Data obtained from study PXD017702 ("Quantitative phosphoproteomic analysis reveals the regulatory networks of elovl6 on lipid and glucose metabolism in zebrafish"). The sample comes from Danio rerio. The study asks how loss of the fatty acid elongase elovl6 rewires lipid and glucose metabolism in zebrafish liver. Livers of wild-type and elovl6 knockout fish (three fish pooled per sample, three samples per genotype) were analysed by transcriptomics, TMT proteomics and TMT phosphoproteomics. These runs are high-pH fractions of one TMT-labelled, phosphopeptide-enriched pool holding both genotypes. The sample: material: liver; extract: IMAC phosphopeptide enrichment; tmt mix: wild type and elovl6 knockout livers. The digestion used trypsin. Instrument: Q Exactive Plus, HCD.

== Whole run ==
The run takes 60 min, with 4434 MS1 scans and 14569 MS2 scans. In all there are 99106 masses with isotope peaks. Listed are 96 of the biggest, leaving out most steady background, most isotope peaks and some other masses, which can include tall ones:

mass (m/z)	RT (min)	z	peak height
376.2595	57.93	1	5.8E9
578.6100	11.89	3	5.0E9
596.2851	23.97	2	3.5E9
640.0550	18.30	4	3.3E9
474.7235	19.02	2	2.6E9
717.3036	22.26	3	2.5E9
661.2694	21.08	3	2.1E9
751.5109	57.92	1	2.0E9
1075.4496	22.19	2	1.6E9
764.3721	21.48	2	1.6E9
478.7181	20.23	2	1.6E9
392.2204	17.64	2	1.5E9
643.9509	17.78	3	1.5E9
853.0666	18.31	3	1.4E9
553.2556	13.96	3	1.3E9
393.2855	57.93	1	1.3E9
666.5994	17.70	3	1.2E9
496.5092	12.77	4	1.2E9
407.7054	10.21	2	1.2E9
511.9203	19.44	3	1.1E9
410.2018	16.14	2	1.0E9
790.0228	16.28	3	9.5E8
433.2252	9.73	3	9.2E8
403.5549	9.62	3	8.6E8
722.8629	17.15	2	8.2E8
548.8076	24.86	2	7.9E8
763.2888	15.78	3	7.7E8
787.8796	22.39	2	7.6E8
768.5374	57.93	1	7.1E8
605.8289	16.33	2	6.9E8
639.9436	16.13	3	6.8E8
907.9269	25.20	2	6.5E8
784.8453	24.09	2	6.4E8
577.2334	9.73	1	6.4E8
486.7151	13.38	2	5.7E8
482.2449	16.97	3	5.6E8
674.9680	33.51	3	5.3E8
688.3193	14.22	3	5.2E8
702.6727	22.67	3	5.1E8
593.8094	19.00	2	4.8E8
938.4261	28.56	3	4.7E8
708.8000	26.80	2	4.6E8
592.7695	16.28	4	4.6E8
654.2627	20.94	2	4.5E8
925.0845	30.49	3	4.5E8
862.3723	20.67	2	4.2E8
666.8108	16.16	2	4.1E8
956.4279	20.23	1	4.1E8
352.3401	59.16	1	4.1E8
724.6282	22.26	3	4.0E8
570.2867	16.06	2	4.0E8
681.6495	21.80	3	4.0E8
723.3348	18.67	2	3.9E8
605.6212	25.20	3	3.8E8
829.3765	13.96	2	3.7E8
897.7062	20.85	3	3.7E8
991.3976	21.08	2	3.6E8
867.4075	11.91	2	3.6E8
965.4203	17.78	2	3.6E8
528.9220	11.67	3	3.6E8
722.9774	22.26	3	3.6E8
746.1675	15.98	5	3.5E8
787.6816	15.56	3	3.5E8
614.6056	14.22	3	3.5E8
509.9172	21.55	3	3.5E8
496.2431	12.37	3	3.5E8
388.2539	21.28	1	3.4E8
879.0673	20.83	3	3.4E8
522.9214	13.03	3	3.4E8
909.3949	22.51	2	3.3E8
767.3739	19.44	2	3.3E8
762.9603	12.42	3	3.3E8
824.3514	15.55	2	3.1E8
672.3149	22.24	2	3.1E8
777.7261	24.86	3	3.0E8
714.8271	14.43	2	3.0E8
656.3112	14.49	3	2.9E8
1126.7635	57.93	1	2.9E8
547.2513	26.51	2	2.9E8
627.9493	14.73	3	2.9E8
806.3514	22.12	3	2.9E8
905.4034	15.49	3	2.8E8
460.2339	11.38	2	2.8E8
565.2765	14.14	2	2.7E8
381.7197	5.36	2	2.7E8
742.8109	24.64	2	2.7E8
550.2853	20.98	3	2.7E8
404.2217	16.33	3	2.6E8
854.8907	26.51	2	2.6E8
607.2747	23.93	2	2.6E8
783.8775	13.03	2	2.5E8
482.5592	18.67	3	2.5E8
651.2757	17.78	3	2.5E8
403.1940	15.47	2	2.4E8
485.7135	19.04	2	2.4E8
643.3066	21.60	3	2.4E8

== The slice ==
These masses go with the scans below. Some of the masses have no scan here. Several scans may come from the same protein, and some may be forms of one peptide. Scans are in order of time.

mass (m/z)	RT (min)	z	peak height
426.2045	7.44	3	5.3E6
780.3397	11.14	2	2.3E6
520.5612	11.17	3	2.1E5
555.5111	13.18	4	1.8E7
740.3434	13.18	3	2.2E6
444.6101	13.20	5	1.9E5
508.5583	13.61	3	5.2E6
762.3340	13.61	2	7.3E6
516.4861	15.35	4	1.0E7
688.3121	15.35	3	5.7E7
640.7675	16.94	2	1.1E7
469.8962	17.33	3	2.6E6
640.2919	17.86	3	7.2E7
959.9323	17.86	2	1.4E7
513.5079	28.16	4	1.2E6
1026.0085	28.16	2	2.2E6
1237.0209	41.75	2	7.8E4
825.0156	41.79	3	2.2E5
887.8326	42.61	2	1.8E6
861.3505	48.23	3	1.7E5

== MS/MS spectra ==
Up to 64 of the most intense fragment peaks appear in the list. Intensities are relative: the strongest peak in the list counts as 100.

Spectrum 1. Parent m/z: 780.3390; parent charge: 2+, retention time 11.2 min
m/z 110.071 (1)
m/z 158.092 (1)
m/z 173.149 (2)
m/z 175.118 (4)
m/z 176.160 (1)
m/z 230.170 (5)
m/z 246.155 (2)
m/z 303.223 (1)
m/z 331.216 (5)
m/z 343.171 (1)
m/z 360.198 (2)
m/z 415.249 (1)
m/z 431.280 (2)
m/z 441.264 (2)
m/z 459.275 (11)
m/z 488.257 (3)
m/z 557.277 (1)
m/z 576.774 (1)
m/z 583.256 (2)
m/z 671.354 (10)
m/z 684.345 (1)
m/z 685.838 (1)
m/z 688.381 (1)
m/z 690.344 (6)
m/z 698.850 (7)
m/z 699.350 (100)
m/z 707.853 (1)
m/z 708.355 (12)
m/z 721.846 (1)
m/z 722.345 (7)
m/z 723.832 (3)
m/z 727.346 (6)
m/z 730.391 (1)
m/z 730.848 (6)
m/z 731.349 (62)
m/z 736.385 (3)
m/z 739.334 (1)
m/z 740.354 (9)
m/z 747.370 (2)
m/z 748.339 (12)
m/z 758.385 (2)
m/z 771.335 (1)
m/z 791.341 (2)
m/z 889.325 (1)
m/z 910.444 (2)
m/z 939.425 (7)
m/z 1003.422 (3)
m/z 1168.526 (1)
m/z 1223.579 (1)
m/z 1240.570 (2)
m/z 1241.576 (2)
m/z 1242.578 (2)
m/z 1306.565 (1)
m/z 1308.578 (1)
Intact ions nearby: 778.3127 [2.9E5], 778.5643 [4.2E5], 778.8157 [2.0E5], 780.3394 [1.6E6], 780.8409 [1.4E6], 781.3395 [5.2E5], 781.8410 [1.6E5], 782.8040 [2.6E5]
Peak annotations: y1-NH3 at 158.09, y1 at 175.12, whole tag at 230.17, y2 at 246.16, a1 at 303.22, b1 at 331.22, y3-NH3 at 343.17, y3 at 360.20, a2 at 431.28, b2-H2O at 441.26, b2 at 459.28, y4 at 488.26, y5-H3PO4 at 557.28, b4 at 671.35, a5 at 730.39, precursor-H3PO4++ at 731.35, precursor-CH4SO++ at 748.34, b5 at 758.39, precursor-H2O++ at 771.34, y7-H3PO4 at 791.34, y7 at 889.33, y9-H3PO4 at 1003.42
Rank 1: [+229.1629]-TQPDSM[+15.9949]S[+79.9663]QNAR
Certainty: 98%

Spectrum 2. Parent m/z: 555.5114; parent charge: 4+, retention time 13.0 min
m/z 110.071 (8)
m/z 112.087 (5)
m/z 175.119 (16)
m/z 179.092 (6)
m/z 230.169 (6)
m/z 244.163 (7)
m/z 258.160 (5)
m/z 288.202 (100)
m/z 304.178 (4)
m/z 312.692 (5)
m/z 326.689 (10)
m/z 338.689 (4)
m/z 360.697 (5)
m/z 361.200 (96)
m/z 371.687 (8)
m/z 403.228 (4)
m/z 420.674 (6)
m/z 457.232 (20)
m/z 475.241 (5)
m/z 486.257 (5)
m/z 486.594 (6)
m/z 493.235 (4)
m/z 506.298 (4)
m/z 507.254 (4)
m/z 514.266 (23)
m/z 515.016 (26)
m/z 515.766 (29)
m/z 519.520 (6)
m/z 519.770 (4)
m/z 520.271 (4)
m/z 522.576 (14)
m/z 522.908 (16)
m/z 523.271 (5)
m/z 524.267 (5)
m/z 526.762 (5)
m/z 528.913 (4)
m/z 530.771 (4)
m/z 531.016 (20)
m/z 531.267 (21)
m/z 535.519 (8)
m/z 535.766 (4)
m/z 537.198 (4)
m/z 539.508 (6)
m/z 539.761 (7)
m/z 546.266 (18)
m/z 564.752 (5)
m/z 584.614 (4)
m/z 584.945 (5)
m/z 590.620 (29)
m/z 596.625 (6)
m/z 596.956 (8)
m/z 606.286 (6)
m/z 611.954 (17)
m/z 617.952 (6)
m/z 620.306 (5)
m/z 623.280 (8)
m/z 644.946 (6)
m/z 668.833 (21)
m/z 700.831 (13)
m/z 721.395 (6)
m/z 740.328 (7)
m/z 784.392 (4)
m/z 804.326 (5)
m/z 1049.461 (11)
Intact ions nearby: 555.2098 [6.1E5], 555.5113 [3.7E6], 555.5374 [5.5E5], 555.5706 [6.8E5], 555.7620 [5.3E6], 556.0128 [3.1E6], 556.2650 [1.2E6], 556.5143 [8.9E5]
Peak annotations: immonium H at 110.07, immonium R-NH3 at 112.09, y1 at 175.12, whole tag at 230.17, b2++ at 258.16, y2 at 288.20, b3++ at 326.69, b4-H3PO4++ at 361.20, y3 at 403.23, y9-CH4SO++ at 514.27, b7-H3PO4++ at 515.77, precursor-H3PO4++++ at 531.02, precursor-H3PO4++++ 13C at 531.27, precursor-CH4SO++++ at 539.51, precursor-CH4SO++++ 13C at 539.76, y9++ at 546.27, b7++ at 564.75, y12-CH4SO++ at 668.83, y12++ at 700.83, b4-H3PO4 at 721.40, y7-CH4SO at 784.39
Rank 1: [+229.1629]-REHS[+79.9663]PPDSRPNM[+15.9949]SDLR
Certainty: 90%

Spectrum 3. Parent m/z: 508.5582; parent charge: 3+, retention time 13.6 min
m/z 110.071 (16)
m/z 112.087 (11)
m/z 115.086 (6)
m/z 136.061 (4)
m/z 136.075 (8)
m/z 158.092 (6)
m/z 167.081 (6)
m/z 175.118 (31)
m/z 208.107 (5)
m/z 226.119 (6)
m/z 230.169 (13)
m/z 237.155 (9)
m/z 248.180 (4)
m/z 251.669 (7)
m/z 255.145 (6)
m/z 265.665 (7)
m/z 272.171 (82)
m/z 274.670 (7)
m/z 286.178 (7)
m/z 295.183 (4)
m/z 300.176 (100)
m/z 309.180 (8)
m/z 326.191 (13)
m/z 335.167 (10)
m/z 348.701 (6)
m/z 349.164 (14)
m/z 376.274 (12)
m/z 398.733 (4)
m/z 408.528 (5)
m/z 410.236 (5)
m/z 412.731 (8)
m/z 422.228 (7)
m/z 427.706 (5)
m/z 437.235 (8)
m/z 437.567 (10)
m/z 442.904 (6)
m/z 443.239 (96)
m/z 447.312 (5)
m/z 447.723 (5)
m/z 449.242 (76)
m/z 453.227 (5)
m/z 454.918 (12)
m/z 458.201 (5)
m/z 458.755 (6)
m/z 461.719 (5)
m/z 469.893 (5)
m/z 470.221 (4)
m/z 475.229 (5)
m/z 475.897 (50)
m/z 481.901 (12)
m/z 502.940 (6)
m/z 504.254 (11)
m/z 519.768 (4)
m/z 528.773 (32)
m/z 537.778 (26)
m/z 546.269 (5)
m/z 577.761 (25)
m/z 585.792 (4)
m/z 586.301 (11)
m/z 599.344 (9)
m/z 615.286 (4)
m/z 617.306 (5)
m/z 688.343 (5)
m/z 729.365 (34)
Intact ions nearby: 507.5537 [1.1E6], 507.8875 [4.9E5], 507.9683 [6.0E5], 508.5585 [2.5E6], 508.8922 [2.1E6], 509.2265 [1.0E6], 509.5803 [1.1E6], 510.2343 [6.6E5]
Peak annotations: immonium R-NH3 at 112.09, immonium Y at 136.08, y1-NH3 at 158.09, y1 at 175.12, int(PQ) at 226.12, whole tag at 230.17, b2++ at 237.16, y2-NH3 at 255.15, b3++ at 265.67, y2 at 272.17, b4-H3PO4++ at 300.18, b5-H3PO4++ at 348.70, b4++ at 349.16, b6-H3PO4++ at 412.73, b6++ at 461.72, precursor-H3PO4+++ at 475.90, y4-H3PO4 at 504.25, b8-H3PO4++ at 577.76, b4-H3PO4 at 599.34, y6-H3PO4 at 729.37
Rank 1: [+229.1629]-SRGS[+79.9663]PQYS[+79.9663]PR
Certainty: 98%

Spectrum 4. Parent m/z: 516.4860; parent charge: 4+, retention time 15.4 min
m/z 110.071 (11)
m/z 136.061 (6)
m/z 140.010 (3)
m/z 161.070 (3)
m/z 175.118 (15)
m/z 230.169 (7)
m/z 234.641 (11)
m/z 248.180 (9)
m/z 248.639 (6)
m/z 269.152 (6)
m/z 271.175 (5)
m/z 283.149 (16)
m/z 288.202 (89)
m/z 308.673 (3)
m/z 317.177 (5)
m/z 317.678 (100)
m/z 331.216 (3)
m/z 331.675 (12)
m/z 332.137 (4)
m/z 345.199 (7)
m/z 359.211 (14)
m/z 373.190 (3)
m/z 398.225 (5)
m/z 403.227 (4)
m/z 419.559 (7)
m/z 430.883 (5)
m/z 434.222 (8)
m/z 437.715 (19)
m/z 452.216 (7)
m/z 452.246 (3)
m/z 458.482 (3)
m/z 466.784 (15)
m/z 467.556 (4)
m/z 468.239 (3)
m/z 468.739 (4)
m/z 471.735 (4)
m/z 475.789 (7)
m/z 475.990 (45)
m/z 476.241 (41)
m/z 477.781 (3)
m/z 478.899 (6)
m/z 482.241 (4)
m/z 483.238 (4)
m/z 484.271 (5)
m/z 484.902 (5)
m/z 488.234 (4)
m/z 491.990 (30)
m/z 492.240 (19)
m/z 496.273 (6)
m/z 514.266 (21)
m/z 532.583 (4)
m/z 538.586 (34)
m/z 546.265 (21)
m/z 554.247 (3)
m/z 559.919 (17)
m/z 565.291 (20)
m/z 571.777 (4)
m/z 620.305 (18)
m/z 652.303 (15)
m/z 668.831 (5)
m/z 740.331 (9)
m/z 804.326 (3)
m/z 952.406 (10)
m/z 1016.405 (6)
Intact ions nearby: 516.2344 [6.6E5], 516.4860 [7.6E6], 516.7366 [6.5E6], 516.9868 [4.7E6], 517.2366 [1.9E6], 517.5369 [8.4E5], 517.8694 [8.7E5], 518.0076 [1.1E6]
Relative to scan 2, this peptide measures about 156.10 Da lighter. Shared peaks include that scan's y1, y2, y3 and y9++. Moved by the same mass, divided by the ion's charge: scan 2's b3++ to 248.64 (b2++ here).
Peak annotations: immonium H at 110.07, y1 at 175.12, whole tag at 230.17, b2++ at 248.64, y2-NH3 at 271.18, b3-H3PO4++ at 283.15, y2 at 288.20, a1 at 331.22, b4-H3PO4++ at 331.68, b3++ at 332.14, b1 at 359.21, y3 at 403.23, b6-H3PO4++ at 437.72, y12+++ at 467.56, precursor-H3PO4++++ at 491.99, precursor-H3PO4++++ 13C at 492.24, b2 at 496.27, y9-CH4SO++ at 514.27, y9++ at 546.27, b3-H3PO4 at 565.29, y11-CH4SO++ at 620.31, y11++ at 652.30
Rank 1: [+229.1629]-EHS[+79.9663]PPDSRPNM[+15.9949]SDLR
Certainty: 99%

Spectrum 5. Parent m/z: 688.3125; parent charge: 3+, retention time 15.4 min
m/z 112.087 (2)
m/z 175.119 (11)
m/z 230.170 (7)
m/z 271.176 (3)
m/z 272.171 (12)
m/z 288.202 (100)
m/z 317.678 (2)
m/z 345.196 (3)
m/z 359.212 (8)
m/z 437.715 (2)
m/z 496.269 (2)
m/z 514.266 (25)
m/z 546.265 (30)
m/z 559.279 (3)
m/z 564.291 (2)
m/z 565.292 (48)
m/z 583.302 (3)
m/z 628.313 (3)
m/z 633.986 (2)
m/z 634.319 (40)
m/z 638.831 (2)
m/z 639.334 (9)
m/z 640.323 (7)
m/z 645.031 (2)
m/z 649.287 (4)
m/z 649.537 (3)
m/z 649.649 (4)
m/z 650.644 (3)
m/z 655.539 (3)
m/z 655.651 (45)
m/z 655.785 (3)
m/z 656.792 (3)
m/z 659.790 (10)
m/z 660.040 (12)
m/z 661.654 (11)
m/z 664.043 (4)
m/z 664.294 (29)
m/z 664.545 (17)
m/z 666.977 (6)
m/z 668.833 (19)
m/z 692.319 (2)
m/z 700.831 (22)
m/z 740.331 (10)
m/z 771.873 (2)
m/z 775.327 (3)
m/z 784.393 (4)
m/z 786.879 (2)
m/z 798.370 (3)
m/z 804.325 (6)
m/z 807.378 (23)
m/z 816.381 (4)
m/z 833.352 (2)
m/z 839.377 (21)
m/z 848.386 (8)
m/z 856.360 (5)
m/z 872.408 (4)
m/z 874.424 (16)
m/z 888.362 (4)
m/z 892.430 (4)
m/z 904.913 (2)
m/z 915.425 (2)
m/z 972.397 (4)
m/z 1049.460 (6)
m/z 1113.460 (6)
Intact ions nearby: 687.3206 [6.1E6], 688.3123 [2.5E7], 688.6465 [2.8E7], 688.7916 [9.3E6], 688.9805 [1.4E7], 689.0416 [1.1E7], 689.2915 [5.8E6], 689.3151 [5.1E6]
The same neutral mass as scan 4, in a different charge state and at about the same time. The peaks in common include that scan's b1, b2, y1, y2 and y9++.
Peak annotations: immonium R-NH3 at 112.09, y1 at 175.12, whole tag at 230.17, y2-NH3 at 271.18, y2 at 288.20, b1 at 359.21, b6-H3PO4++ at 437.72, b2 at 496.27, y9-CH4SO++ at 514.27, y9++ at 546.27, b8-H3PO4++ at 559.28, b3-H3PO4 at 565.29, precursor-H3PO4+++ at 655.65, b9++ at 656.79, precursor-CH4SO+++ at 666.98, y12-CH4SO++ at 668.83, y12-NH3++ at 692.32, y12++ at 700.83, y13-H2O++ at 775.33, y7-CH4SO at 784.39, y7 at 848.39, b6-H3PO4 at 874.42, b13++ at 888.36, b6 at 972.40
Rank 1: [+229.1629]-EHS[+79.9663]PPDSRPNM[+15.9949]SDLR
Certainty: 99%

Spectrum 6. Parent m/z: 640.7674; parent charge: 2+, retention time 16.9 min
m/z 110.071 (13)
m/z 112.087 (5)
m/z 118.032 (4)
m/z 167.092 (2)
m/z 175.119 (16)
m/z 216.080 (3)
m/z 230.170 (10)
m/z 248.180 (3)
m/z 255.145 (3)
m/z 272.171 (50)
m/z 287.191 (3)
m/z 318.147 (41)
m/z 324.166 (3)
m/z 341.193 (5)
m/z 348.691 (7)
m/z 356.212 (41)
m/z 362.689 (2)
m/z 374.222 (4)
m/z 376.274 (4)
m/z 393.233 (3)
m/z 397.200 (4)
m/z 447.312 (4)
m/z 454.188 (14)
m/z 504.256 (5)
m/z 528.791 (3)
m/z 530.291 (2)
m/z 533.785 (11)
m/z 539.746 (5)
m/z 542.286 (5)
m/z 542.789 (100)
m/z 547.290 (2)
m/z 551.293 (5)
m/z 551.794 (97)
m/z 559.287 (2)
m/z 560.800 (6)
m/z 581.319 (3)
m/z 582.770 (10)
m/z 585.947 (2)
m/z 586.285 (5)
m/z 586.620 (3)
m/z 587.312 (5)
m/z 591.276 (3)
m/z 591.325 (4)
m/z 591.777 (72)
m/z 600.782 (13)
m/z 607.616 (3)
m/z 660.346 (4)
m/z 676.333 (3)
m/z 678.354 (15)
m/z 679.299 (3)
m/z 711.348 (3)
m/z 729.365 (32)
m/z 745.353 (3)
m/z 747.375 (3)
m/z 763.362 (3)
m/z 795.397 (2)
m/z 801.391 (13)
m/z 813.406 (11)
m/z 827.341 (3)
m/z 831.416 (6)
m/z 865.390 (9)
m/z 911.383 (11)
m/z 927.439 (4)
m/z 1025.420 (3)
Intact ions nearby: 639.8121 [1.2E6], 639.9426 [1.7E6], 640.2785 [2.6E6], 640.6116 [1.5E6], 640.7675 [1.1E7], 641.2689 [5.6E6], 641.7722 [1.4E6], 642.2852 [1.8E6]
Peak annotations: immonium R-NH3 at 112.09, y1 at 175.12, whole tag at 230.17, y2-NH3 at 255.15, y2 at 272.17, b1 at 287.19, y3-H3PO4 at 341.19, b2-H3PO4 at 356.21, b2 at 454.19, y4-H3PO4 at 504.26, b4-H3PO4 at 581.32, precursor-H3PO4++ at 591.78, b4 at 679.30, y6-H3PO4 at 729.37, y6 at 827.34, b6-H3PO4 at 911.38
Rank 1: [+229.1629]-GS[+79.9663]PQYS[+79.9663]PR
Certainty: 99%

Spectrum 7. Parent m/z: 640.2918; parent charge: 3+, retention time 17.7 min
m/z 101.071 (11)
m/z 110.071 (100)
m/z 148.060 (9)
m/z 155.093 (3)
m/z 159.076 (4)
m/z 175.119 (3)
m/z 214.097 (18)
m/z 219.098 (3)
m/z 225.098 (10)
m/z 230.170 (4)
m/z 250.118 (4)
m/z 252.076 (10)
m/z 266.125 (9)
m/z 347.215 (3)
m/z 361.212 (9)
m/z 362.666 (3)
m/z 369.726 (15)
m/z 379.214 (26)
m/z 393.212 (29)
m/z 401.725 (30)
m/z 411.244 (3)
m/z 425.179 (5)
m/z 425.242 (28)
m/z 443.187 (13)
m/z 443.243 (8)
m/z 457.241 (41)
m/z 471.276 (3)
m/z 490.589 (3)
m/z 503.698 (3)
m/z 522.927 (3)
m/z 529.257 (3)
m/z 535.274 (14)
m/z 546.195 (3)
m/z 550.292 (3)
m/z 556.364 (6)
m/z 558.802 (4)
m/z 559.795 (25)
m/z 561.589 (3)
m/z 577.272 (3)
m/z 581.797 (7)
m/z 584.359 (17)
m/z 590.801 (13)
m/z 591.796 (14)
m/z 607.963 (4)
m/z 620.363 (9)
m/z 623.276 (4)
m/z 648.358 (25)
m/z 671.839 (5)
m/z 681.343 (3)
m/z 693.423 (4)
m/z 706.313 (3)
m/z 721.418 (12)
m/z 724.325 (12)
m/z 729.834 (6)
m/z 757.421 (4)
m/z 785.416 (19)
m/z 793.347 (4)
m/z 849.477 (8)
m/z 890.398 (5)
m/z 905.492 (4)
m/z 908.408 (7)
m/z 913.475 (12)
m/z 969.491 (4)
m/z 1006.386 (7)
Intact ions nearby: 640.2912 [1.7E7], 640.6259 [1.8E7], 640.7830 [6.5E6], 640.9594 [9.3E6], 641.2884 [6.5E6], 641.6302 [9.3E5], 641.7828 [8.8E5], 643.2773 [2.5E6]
Peak annotations: immonium Q at 101.07, immonium H at 110.07, y1 at 148.06, int(SA) at 159.08, y2 at 219.10, int(HS) at 225.10, whole tag at 230.17, int(HQ) at 266.13, y7-H3PO4++ at 362.67, b5++ at 393.21, y4-H2O at 425.18, y4 at 443.19, b6++ at 457.24, b3-CH4SO at 471.28, y9++ at 503.70, b3 at 535.27, b4-CH4SO at 584.36, b9-H3PO4++ at 590.80, a4 at 620.36, y6-H2O at 623.28, b4 at 648.36, b5-CH4SO at 721.42, y7-H3PO4 at 724.33, b11-H2O++ at 729.83, a5 at 757.42, b5 at 785.42, b6-CH4SO at 849.48, y9-H3PO4 at 908.41, b6 at 913.48, y9 at 1006.39
Rank 1: [+229.1629]-TM[+15.9949]GLHQPST[+79.9663]PTHSAE
Certainty: 90%

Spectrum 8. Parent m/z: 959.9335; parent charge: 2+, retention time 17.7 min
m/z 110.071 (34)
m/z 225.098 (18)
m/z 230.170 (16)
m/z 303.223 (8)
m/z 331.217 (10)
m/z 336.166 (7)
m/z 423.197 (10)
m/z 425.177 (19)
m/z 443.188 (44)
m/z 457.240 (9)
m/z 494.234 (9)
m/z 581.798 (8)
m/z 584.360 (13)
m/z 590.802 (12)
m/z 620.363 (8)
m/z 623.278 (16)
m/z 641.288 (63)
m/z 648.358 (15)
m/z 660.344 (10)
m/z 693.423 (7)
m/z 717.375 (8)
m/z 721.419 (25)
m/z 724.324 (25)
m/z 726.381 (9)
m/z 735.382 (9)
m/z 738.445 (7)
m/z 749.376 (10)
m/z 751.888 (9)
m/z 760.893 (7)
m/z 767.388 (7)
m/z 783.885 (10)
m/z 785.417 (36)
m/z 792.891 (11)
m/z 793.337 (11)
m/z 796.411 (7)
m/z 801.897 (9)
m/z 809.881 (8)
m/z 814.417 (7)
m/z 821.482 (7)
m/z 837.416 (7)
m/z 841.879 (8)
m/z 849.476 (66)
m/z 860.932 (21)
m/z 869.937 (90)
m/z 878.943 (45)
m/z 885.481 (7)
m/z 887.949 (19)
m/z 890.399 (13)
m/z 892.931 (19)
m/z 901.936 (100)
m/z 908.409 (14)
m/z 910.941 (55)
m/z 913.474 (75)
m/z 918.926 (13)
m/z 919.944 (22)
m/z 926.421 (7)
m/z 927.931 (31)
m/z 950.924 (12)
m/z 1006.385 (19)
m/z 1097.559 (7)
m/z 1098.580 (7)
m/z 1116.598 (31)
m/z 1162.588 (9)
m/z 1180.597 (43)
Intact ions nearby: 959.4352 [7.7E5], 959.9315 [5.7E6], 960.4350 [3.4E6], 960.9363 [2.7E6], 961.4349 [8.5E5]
Same neutral mass as scan 7, in a different charge state and at about the same time. Recurring here: that scan's b4, b5, b6, y4 and y9.
Peak annotations: immonium H at 110.07, int(HS) at 225.10, whole tag at 230.17, a1 at 303.22, b1 at 331.22, int(PTH) at 336.17, int(PTHS) at 423.20, y4-H2O at 425.18, y4 at 443.19, int(PTHSA) at 494.23, b4-CH4SO at 584.36, b9-H3PO4++ at 590.80, a4 at 620.36, y6-H2O at 623.28, y6 at 641.29, b4 at 648.36, b5-CH4SO at 721.42, y7-H3PO4 at 724.32, b5 at 785.42, b13-H3PO4++ at 801.90, b14-H3PO4++ at 837.42, b13-H2O++ at 841.88, b6-CH4SO at 849.48, a6 at 885.48, y9-H3PO4 at 908.41, precursor-H3PO4++ at 910.94, b6 at 913.47, precursor-CH4SO++ at 927.93, precursor-H2O++ at 950.92, y9 at 1006.39, b8 at 1097.56, b9-H3PO4 at 1180.60
Rank 1: [+229.1629]-TM[+15.9949]GLHQPST[+79.9663]PTHSAE
Certainty: 99%

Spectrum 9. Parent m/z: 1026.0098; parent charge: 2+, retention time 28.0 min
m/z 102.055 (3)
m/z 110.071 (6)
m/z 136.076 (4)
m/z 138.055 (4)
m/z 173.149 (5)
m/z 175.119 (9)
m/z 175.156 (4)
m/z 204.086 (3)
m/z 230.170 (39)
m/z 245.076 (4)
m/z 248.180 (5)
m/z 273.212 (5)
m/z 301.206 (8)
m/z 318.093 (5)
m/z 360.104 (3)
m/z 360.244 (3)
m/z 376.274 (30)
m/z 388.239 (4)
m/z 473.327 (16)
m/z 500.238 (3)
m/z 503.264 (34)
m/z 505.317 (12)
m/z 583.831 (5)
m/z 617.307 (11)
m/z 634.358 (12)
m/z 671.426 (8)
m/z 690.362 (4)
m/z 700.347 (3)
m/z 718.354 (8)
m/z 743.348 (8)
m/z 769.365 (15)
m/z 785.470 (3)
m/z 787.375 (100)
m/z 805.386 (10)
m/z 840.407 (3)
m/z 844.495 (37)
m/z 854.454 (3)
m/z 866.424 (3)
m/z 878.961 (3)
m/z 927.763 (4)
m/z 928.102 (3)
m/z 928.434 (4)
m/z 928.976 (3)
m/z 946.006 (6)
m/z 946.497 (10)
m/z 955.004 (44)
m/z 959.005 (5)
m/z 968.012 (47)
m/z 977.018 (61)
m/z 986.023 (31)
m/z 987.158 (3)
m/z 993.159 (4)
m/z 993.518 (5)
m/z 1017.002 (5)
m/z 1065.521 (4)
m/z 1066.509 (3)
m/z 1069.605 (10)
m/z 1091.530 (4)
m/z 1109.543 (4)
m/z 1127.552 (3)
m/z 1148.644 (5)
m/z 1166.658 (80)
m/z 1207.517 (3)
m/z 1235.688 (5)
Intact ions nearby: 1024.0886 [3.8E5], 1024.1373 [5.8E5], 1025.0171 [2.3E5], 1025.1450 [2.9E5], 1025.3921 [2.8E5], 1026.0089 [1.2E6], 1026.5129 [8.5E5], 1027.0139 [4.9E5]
Peak annotations: immonium E at 102.06, whole tag at 230.17, a1 at 273.21, b1 at 301.21, a2 at 360.24, y1 at 376.27, b2 at 388.24, b3 at 503.26, y2 at 505.32, y8++ at 583.83, b4 at 617.31, y3 at 634.36, a5 at 690.36, b5-H2O at 700.35, b5 at 718.35, b6-H3PO4 at 787.38, y5 at 844.50, precursor-H3PO4++ at 977.02, precursor-H2O++ at 1017.00, y7 at 1069.61, b9-H3PO4 at 1109.54, y8-H2O at 1148.64, y8 at 1166.66, b9 at 1207.52, y9-H3PO4 at 1235.69
Rank 1: [+229.1629]-ASDNTS[+79.9663]PPQPIEEK[+229.1629]
Certainty: 99%

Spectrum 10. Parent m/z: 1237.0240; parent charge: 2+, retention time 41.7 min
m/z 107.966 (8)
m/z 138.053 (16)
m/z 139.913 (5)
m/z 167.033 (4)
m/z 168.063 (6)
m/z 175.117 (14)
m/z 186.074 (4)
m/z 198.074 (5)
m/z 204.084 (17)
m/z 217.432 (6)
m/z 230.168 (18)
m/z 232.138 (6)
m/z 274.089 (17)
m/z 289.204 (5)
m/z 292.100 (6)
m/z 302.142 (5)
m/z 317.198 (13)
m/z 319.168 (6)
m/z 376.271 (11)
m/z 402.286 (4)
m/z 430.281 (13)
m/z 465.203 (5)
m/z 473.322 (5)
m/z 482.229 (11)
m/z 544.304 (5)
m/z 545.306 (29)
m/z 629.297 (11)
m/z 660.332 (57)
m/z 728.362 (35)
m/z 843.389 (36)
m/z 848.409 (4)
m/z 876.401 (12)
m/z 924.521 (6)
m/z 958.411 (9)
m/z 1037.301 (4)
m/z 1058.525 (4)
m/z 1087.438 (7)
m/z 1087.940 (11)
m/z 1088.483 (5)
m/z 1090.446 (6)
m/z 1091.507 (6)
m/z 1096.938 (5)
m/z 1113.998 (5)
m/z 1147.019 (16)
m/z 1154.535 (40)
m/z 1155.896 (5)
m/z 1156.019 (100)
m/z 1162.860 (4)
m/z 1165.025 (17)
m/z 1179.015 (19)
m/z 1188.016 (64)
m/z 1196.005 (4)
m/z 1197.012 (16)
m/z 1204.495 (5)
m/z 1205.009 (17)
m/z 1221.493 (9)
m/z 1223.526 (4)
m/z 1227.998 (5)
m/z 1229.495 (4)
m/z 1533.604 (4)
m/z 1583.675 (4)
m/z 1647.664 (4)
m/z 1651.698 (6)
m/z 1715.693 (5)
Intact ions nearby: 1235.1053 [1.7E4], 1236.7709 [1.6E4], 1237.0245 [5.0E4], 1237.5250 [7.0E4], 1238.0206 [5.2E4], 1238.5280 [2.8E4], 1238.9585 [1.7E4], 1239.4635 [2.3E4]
Peak annotations: y1 at 175.12, whole tag at 230.17, y2 at 232.14, a1 at 289.20, y3-NH3 at 302.14, b1 at 317.20, y3 at 319.17, a2 at 402.29, b2 at 430.28, y4-NH3 at 465.20, y4 at 482.23, b3 at 545.31, y5 at 629.30, b4 at 660.33, y6 at 728.36, y7 at 843.39, a6 at 848.41, b6 at 876.40, y8 at 958.41, b8-CH4SO at 1088.48, y10 at 1154.54, precursor-H3PO4++ at 1188.02, precursor-CH4SO++ at 1205.01, b9-H3PO4 at 1221.49, precursor-H2O++ at 1228.00, y13-CH4SO at 1533.60, b13-H3PO4 at 1647.66, y15-H3PO4 at 1715.69
Rank 1: [+229.1629]-SIDDSEM[+15.9949]ES[+79.9663]PVDDVFYSGR
Certainty: 98%

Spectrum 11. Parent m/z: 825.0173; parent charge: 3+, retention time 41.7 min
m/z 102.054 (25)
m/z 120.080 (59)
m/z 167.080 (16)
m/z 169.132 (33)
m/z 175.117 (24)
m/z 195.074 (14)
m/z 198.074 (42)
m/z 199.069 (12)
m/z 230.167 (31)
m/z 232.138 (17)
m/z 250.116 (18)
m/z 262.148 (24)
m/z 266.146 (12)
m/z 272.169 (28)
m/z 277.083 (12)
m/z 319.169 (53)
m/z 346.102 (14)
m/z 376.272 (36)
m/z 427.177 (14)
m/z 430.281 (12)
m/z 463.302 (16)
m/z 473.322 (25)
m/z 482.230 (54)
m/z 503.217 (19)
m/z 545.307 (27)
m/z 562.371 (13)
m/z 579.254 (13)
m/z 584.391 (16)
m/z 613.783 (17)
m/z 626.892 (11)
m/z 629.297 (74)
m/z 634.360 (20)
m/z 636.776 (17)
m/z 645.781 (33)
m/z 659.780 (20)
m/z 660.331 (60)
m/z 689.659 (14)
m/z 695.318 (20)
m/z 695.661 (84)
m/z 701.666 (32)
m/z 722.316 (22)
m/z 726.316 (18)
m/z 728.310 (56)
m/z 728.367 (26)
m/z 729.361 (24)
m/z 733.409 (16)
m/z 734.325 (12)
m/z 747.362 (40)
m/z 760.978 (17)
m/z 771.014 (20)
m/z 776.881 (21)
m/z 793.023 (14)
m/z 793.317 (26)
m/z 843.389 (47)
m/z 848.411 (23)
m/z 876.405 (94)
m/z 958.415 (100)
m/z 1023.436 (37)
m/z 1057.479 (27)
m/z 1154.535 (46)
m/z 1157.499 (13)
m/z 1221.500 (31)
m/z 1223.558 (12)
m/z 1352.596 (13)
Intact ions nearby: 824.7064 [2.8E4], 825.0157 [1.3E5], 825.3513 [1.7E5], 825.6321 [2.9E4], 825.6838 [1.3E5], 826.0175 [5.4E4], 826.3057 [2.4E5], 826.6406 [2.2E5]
The same neutral mass as scan 10, in a different charge state and at about the same time. The peaks in common include scan 10's y2, y3, y4, y5, y6, y7, y8 and y10.
Peak annotations: immonium E at 102.05, immonium F at 120.08, y1 at 175.12, whole tag at 230.17, y2 at 232.14, int(EM[+15.9949]) at 277.08, y3 at 319.17, int(PVDD) at 427.18, b2 at 430.28, y4 at 482.23, b3 at 545.31, y5 at 629.30, b4 at 660.33, y6 at 728.37, b5 at 747.36, y7 at 843.39, a6 at 848.41, b6 at 876.41, y8 at 958.42, b7 at 1023.44, y9 at 1057.48, y10 at 1154.54, b9-H3PO4 at 1221.50, y11-H3PO4 at 1223.56, y12-H3PO4 at 1352.60
Rank 1: [+229.1629]-SIDDSEM[+15.9949]ES[+79.9663]PVDDVFYSGR
Certainty: 99%

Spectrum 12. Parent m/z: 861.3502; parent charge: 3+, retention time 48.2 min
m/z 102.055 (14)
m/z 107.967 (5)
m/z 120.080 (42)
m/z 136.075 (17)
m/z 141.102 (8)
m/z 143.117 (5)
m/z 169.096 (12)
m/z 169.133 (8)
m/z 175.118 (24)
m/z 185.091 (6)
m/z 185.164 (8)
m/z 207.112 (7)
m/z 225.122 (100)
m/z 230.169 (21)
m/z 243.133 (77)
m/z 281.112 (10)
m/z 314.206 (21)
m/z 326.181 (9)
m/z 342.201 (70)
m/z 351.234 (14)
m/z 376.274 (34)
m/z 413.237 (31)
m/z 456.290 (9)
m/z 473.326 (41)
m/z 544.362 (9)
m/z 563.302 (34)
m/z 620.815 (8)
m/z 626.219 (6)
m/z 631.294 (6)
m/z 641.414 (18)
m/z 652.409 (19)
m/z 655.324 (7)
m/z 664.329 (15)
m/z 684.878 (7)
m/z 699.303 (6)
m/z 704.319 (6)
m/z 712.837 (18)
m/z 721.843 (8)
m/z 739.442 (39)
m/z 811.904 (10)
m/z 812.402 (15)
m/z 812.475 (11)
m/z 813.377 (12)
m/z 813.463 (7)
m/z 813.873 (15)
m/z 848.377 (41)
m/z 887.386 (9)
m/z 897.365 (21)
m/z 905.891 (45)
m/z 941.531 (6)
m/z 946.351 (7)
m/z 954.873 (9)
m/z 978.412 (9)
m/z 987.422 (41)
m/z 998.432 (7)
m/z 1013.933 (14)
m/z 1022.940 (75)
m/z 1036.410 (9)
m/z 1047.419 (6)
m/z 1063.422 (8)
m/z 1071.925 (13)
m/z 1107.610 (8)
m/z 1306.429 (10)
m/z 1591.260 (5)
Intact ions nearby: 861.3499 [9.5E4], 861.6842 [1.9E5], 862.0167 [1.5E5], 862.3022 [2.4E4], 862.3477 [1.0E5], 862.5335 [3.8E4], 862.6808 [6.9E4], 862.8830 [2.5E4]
Peak annotations: a1 at 102.06, immonium Y at 136.08, int(PA-CO) at 141.10, int(PA) at 169.10, y1 at 175.12, int(SP) at 185.09, b2-H2O at 225.12, b2 at 243.13, a3 at 314.21, y3-NH3 at 326.18, b3 at 342.20, b4 at 413.24, y4 at 456.29, y10++ at 563.30, y11++ at 620.82, y6 at 652.41, y12-H3PO4++ at 655.32, y12++ at 704.32, y13-H3PO4++ at 712.84, y7 at 739.44, y15-H3PO4++ at 813.87, y16-H3PO4++ at 897.37, y16++ at 946.35, y17-H3PO4++ at 954.87, y18-H3PO4++ at 1036.41, y19-H3PO4++ at 1071.93
Rank 1: [+42.0106]-SLVAYDS[+79.9663]SDDS[+79.9663]DRDDSPVLPAR
Certainty: 70%
Also possible: [+42.0106]-SLVAYDS[+79.9663]S[+79.9663]DDSDRDDSPVLPAR, 20%; [+42.0106]-SLVAYDSS[+79.9663]DDS[+79.9663]DRDDSPVLPAR, 5%
These differ only in where the modification sits.

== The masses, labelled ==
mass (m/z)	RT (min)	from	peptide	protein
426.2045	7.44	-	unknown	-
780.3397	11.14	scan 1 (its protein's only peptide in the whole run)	[+229.1629]-TQPDSM[+15.9949]S[+79.9663]QNAR	smg1 (rests on one peptide)
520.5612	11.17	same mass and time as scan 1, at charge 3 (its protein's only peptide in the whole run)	[+229.1629]-TQPDSM[+15.9949]S[+79.9663]QNAR	smg1 (rests on one peptide)
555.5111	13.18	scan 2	[+229.1629]-REHS[+79.9663]PPDSRPNM[+15.9949]SDLR	Uncharacterized protein isoform X1 (A0AC58IZY6)
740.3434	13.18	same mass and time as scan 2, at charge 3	[+229.1629]-REHS[+79.9663]PPDSRPNM[+15.9949]SDLR	Uncharacterized protein isoform X1 (A0AC58IZY6)
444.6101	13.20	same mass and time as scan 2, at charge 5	[+229.1629]-REHS[+79.9663]PPDSRPNM[+15.9949]SDLR	Uncharacterized protein isoform X1 (A0AC58IZY6)
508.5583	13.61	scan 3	[+229.1629]-SRGS[+79.9663]PQYS[+79.9663]PR	srsf1a
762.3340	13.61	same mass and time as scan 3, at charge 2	[+229.1629]-SRGS[+79.9663]PQYS[+79.9663]PR	srsf1a
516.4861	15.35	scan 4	[+229.1629]-EHS[+79.9663]PPDSRPNM[+15.9949]SDLR	Uncharacterized protein isoform X1 (A0AC58IZY6)
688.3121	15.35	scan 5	[+229.1629]-EHS[+79.9663]PPDSRPNM[+15.9949]SDLR	Uncharacterized protein isoform X1 (A0AC58IZY6)
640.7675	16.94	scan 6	[+229.1629]-GS[+79.9663]PQYS[+79.9663]PR	srsf1a
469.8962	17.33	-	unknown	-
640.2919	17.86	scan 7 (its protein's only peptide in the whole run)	[+229.1629]-TM[+15.9949]GLHQPST[+79.9663]PTHSAE	map2k2a (rests on one peptide)
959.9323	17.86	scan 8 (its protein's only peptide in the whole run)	[+229.1629]-TM[+15.9949]GLHQPST[+79.9663]PTHSAE	map2k2a (rests on one peptide)
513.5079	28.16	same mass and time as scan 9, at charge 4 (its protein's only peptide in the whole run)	[+229.1629]-ASDNTS[+79.9663]PPQPIEEK[+229.1629]	zc3h7ba (rests on one peptide)
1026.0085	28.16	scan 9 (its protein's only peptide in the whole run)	[+229.1629]-ASDNTS[+79.9663]PPQPIEEK[+229.1629]	zc3h7ba (rests on one peptide)
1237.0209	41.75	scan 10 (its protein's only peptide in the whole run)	[+229.1629]-SIDDSEM[+15.9949]ES[+79.9663]PVDDVFYSGR	nfixb (rests on one peptide)
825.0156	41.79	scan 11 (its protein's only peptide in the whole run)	[+229.1629]-SIDDSEM[+15.9949]ES[+79.9663]PVDDVFYSGR	nfixb (rests on one peptide)
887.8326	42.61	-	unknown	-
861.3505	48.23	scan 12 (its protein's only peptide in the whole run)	[+42.0106]-SLVAYDS[+79.9663]SDDS[+79.9663]DRDDSPVLPAR (site uncertain)	prcc (rests on one peptide)

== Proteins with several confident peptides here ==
- Scans 2, 4 and 5: 2 peptides of Uncharacterized protein isoform X1 (LOC100329848, A0AC58IZY6). These scans cover residues 141-156 of its 1719 residues.
- Scans 3 and 6: 2 peptides of Serine/arginine-rich splicing factor 1A (srsf1a, Q7SXP4). These scans cover residues 240-249 of its 257 residues.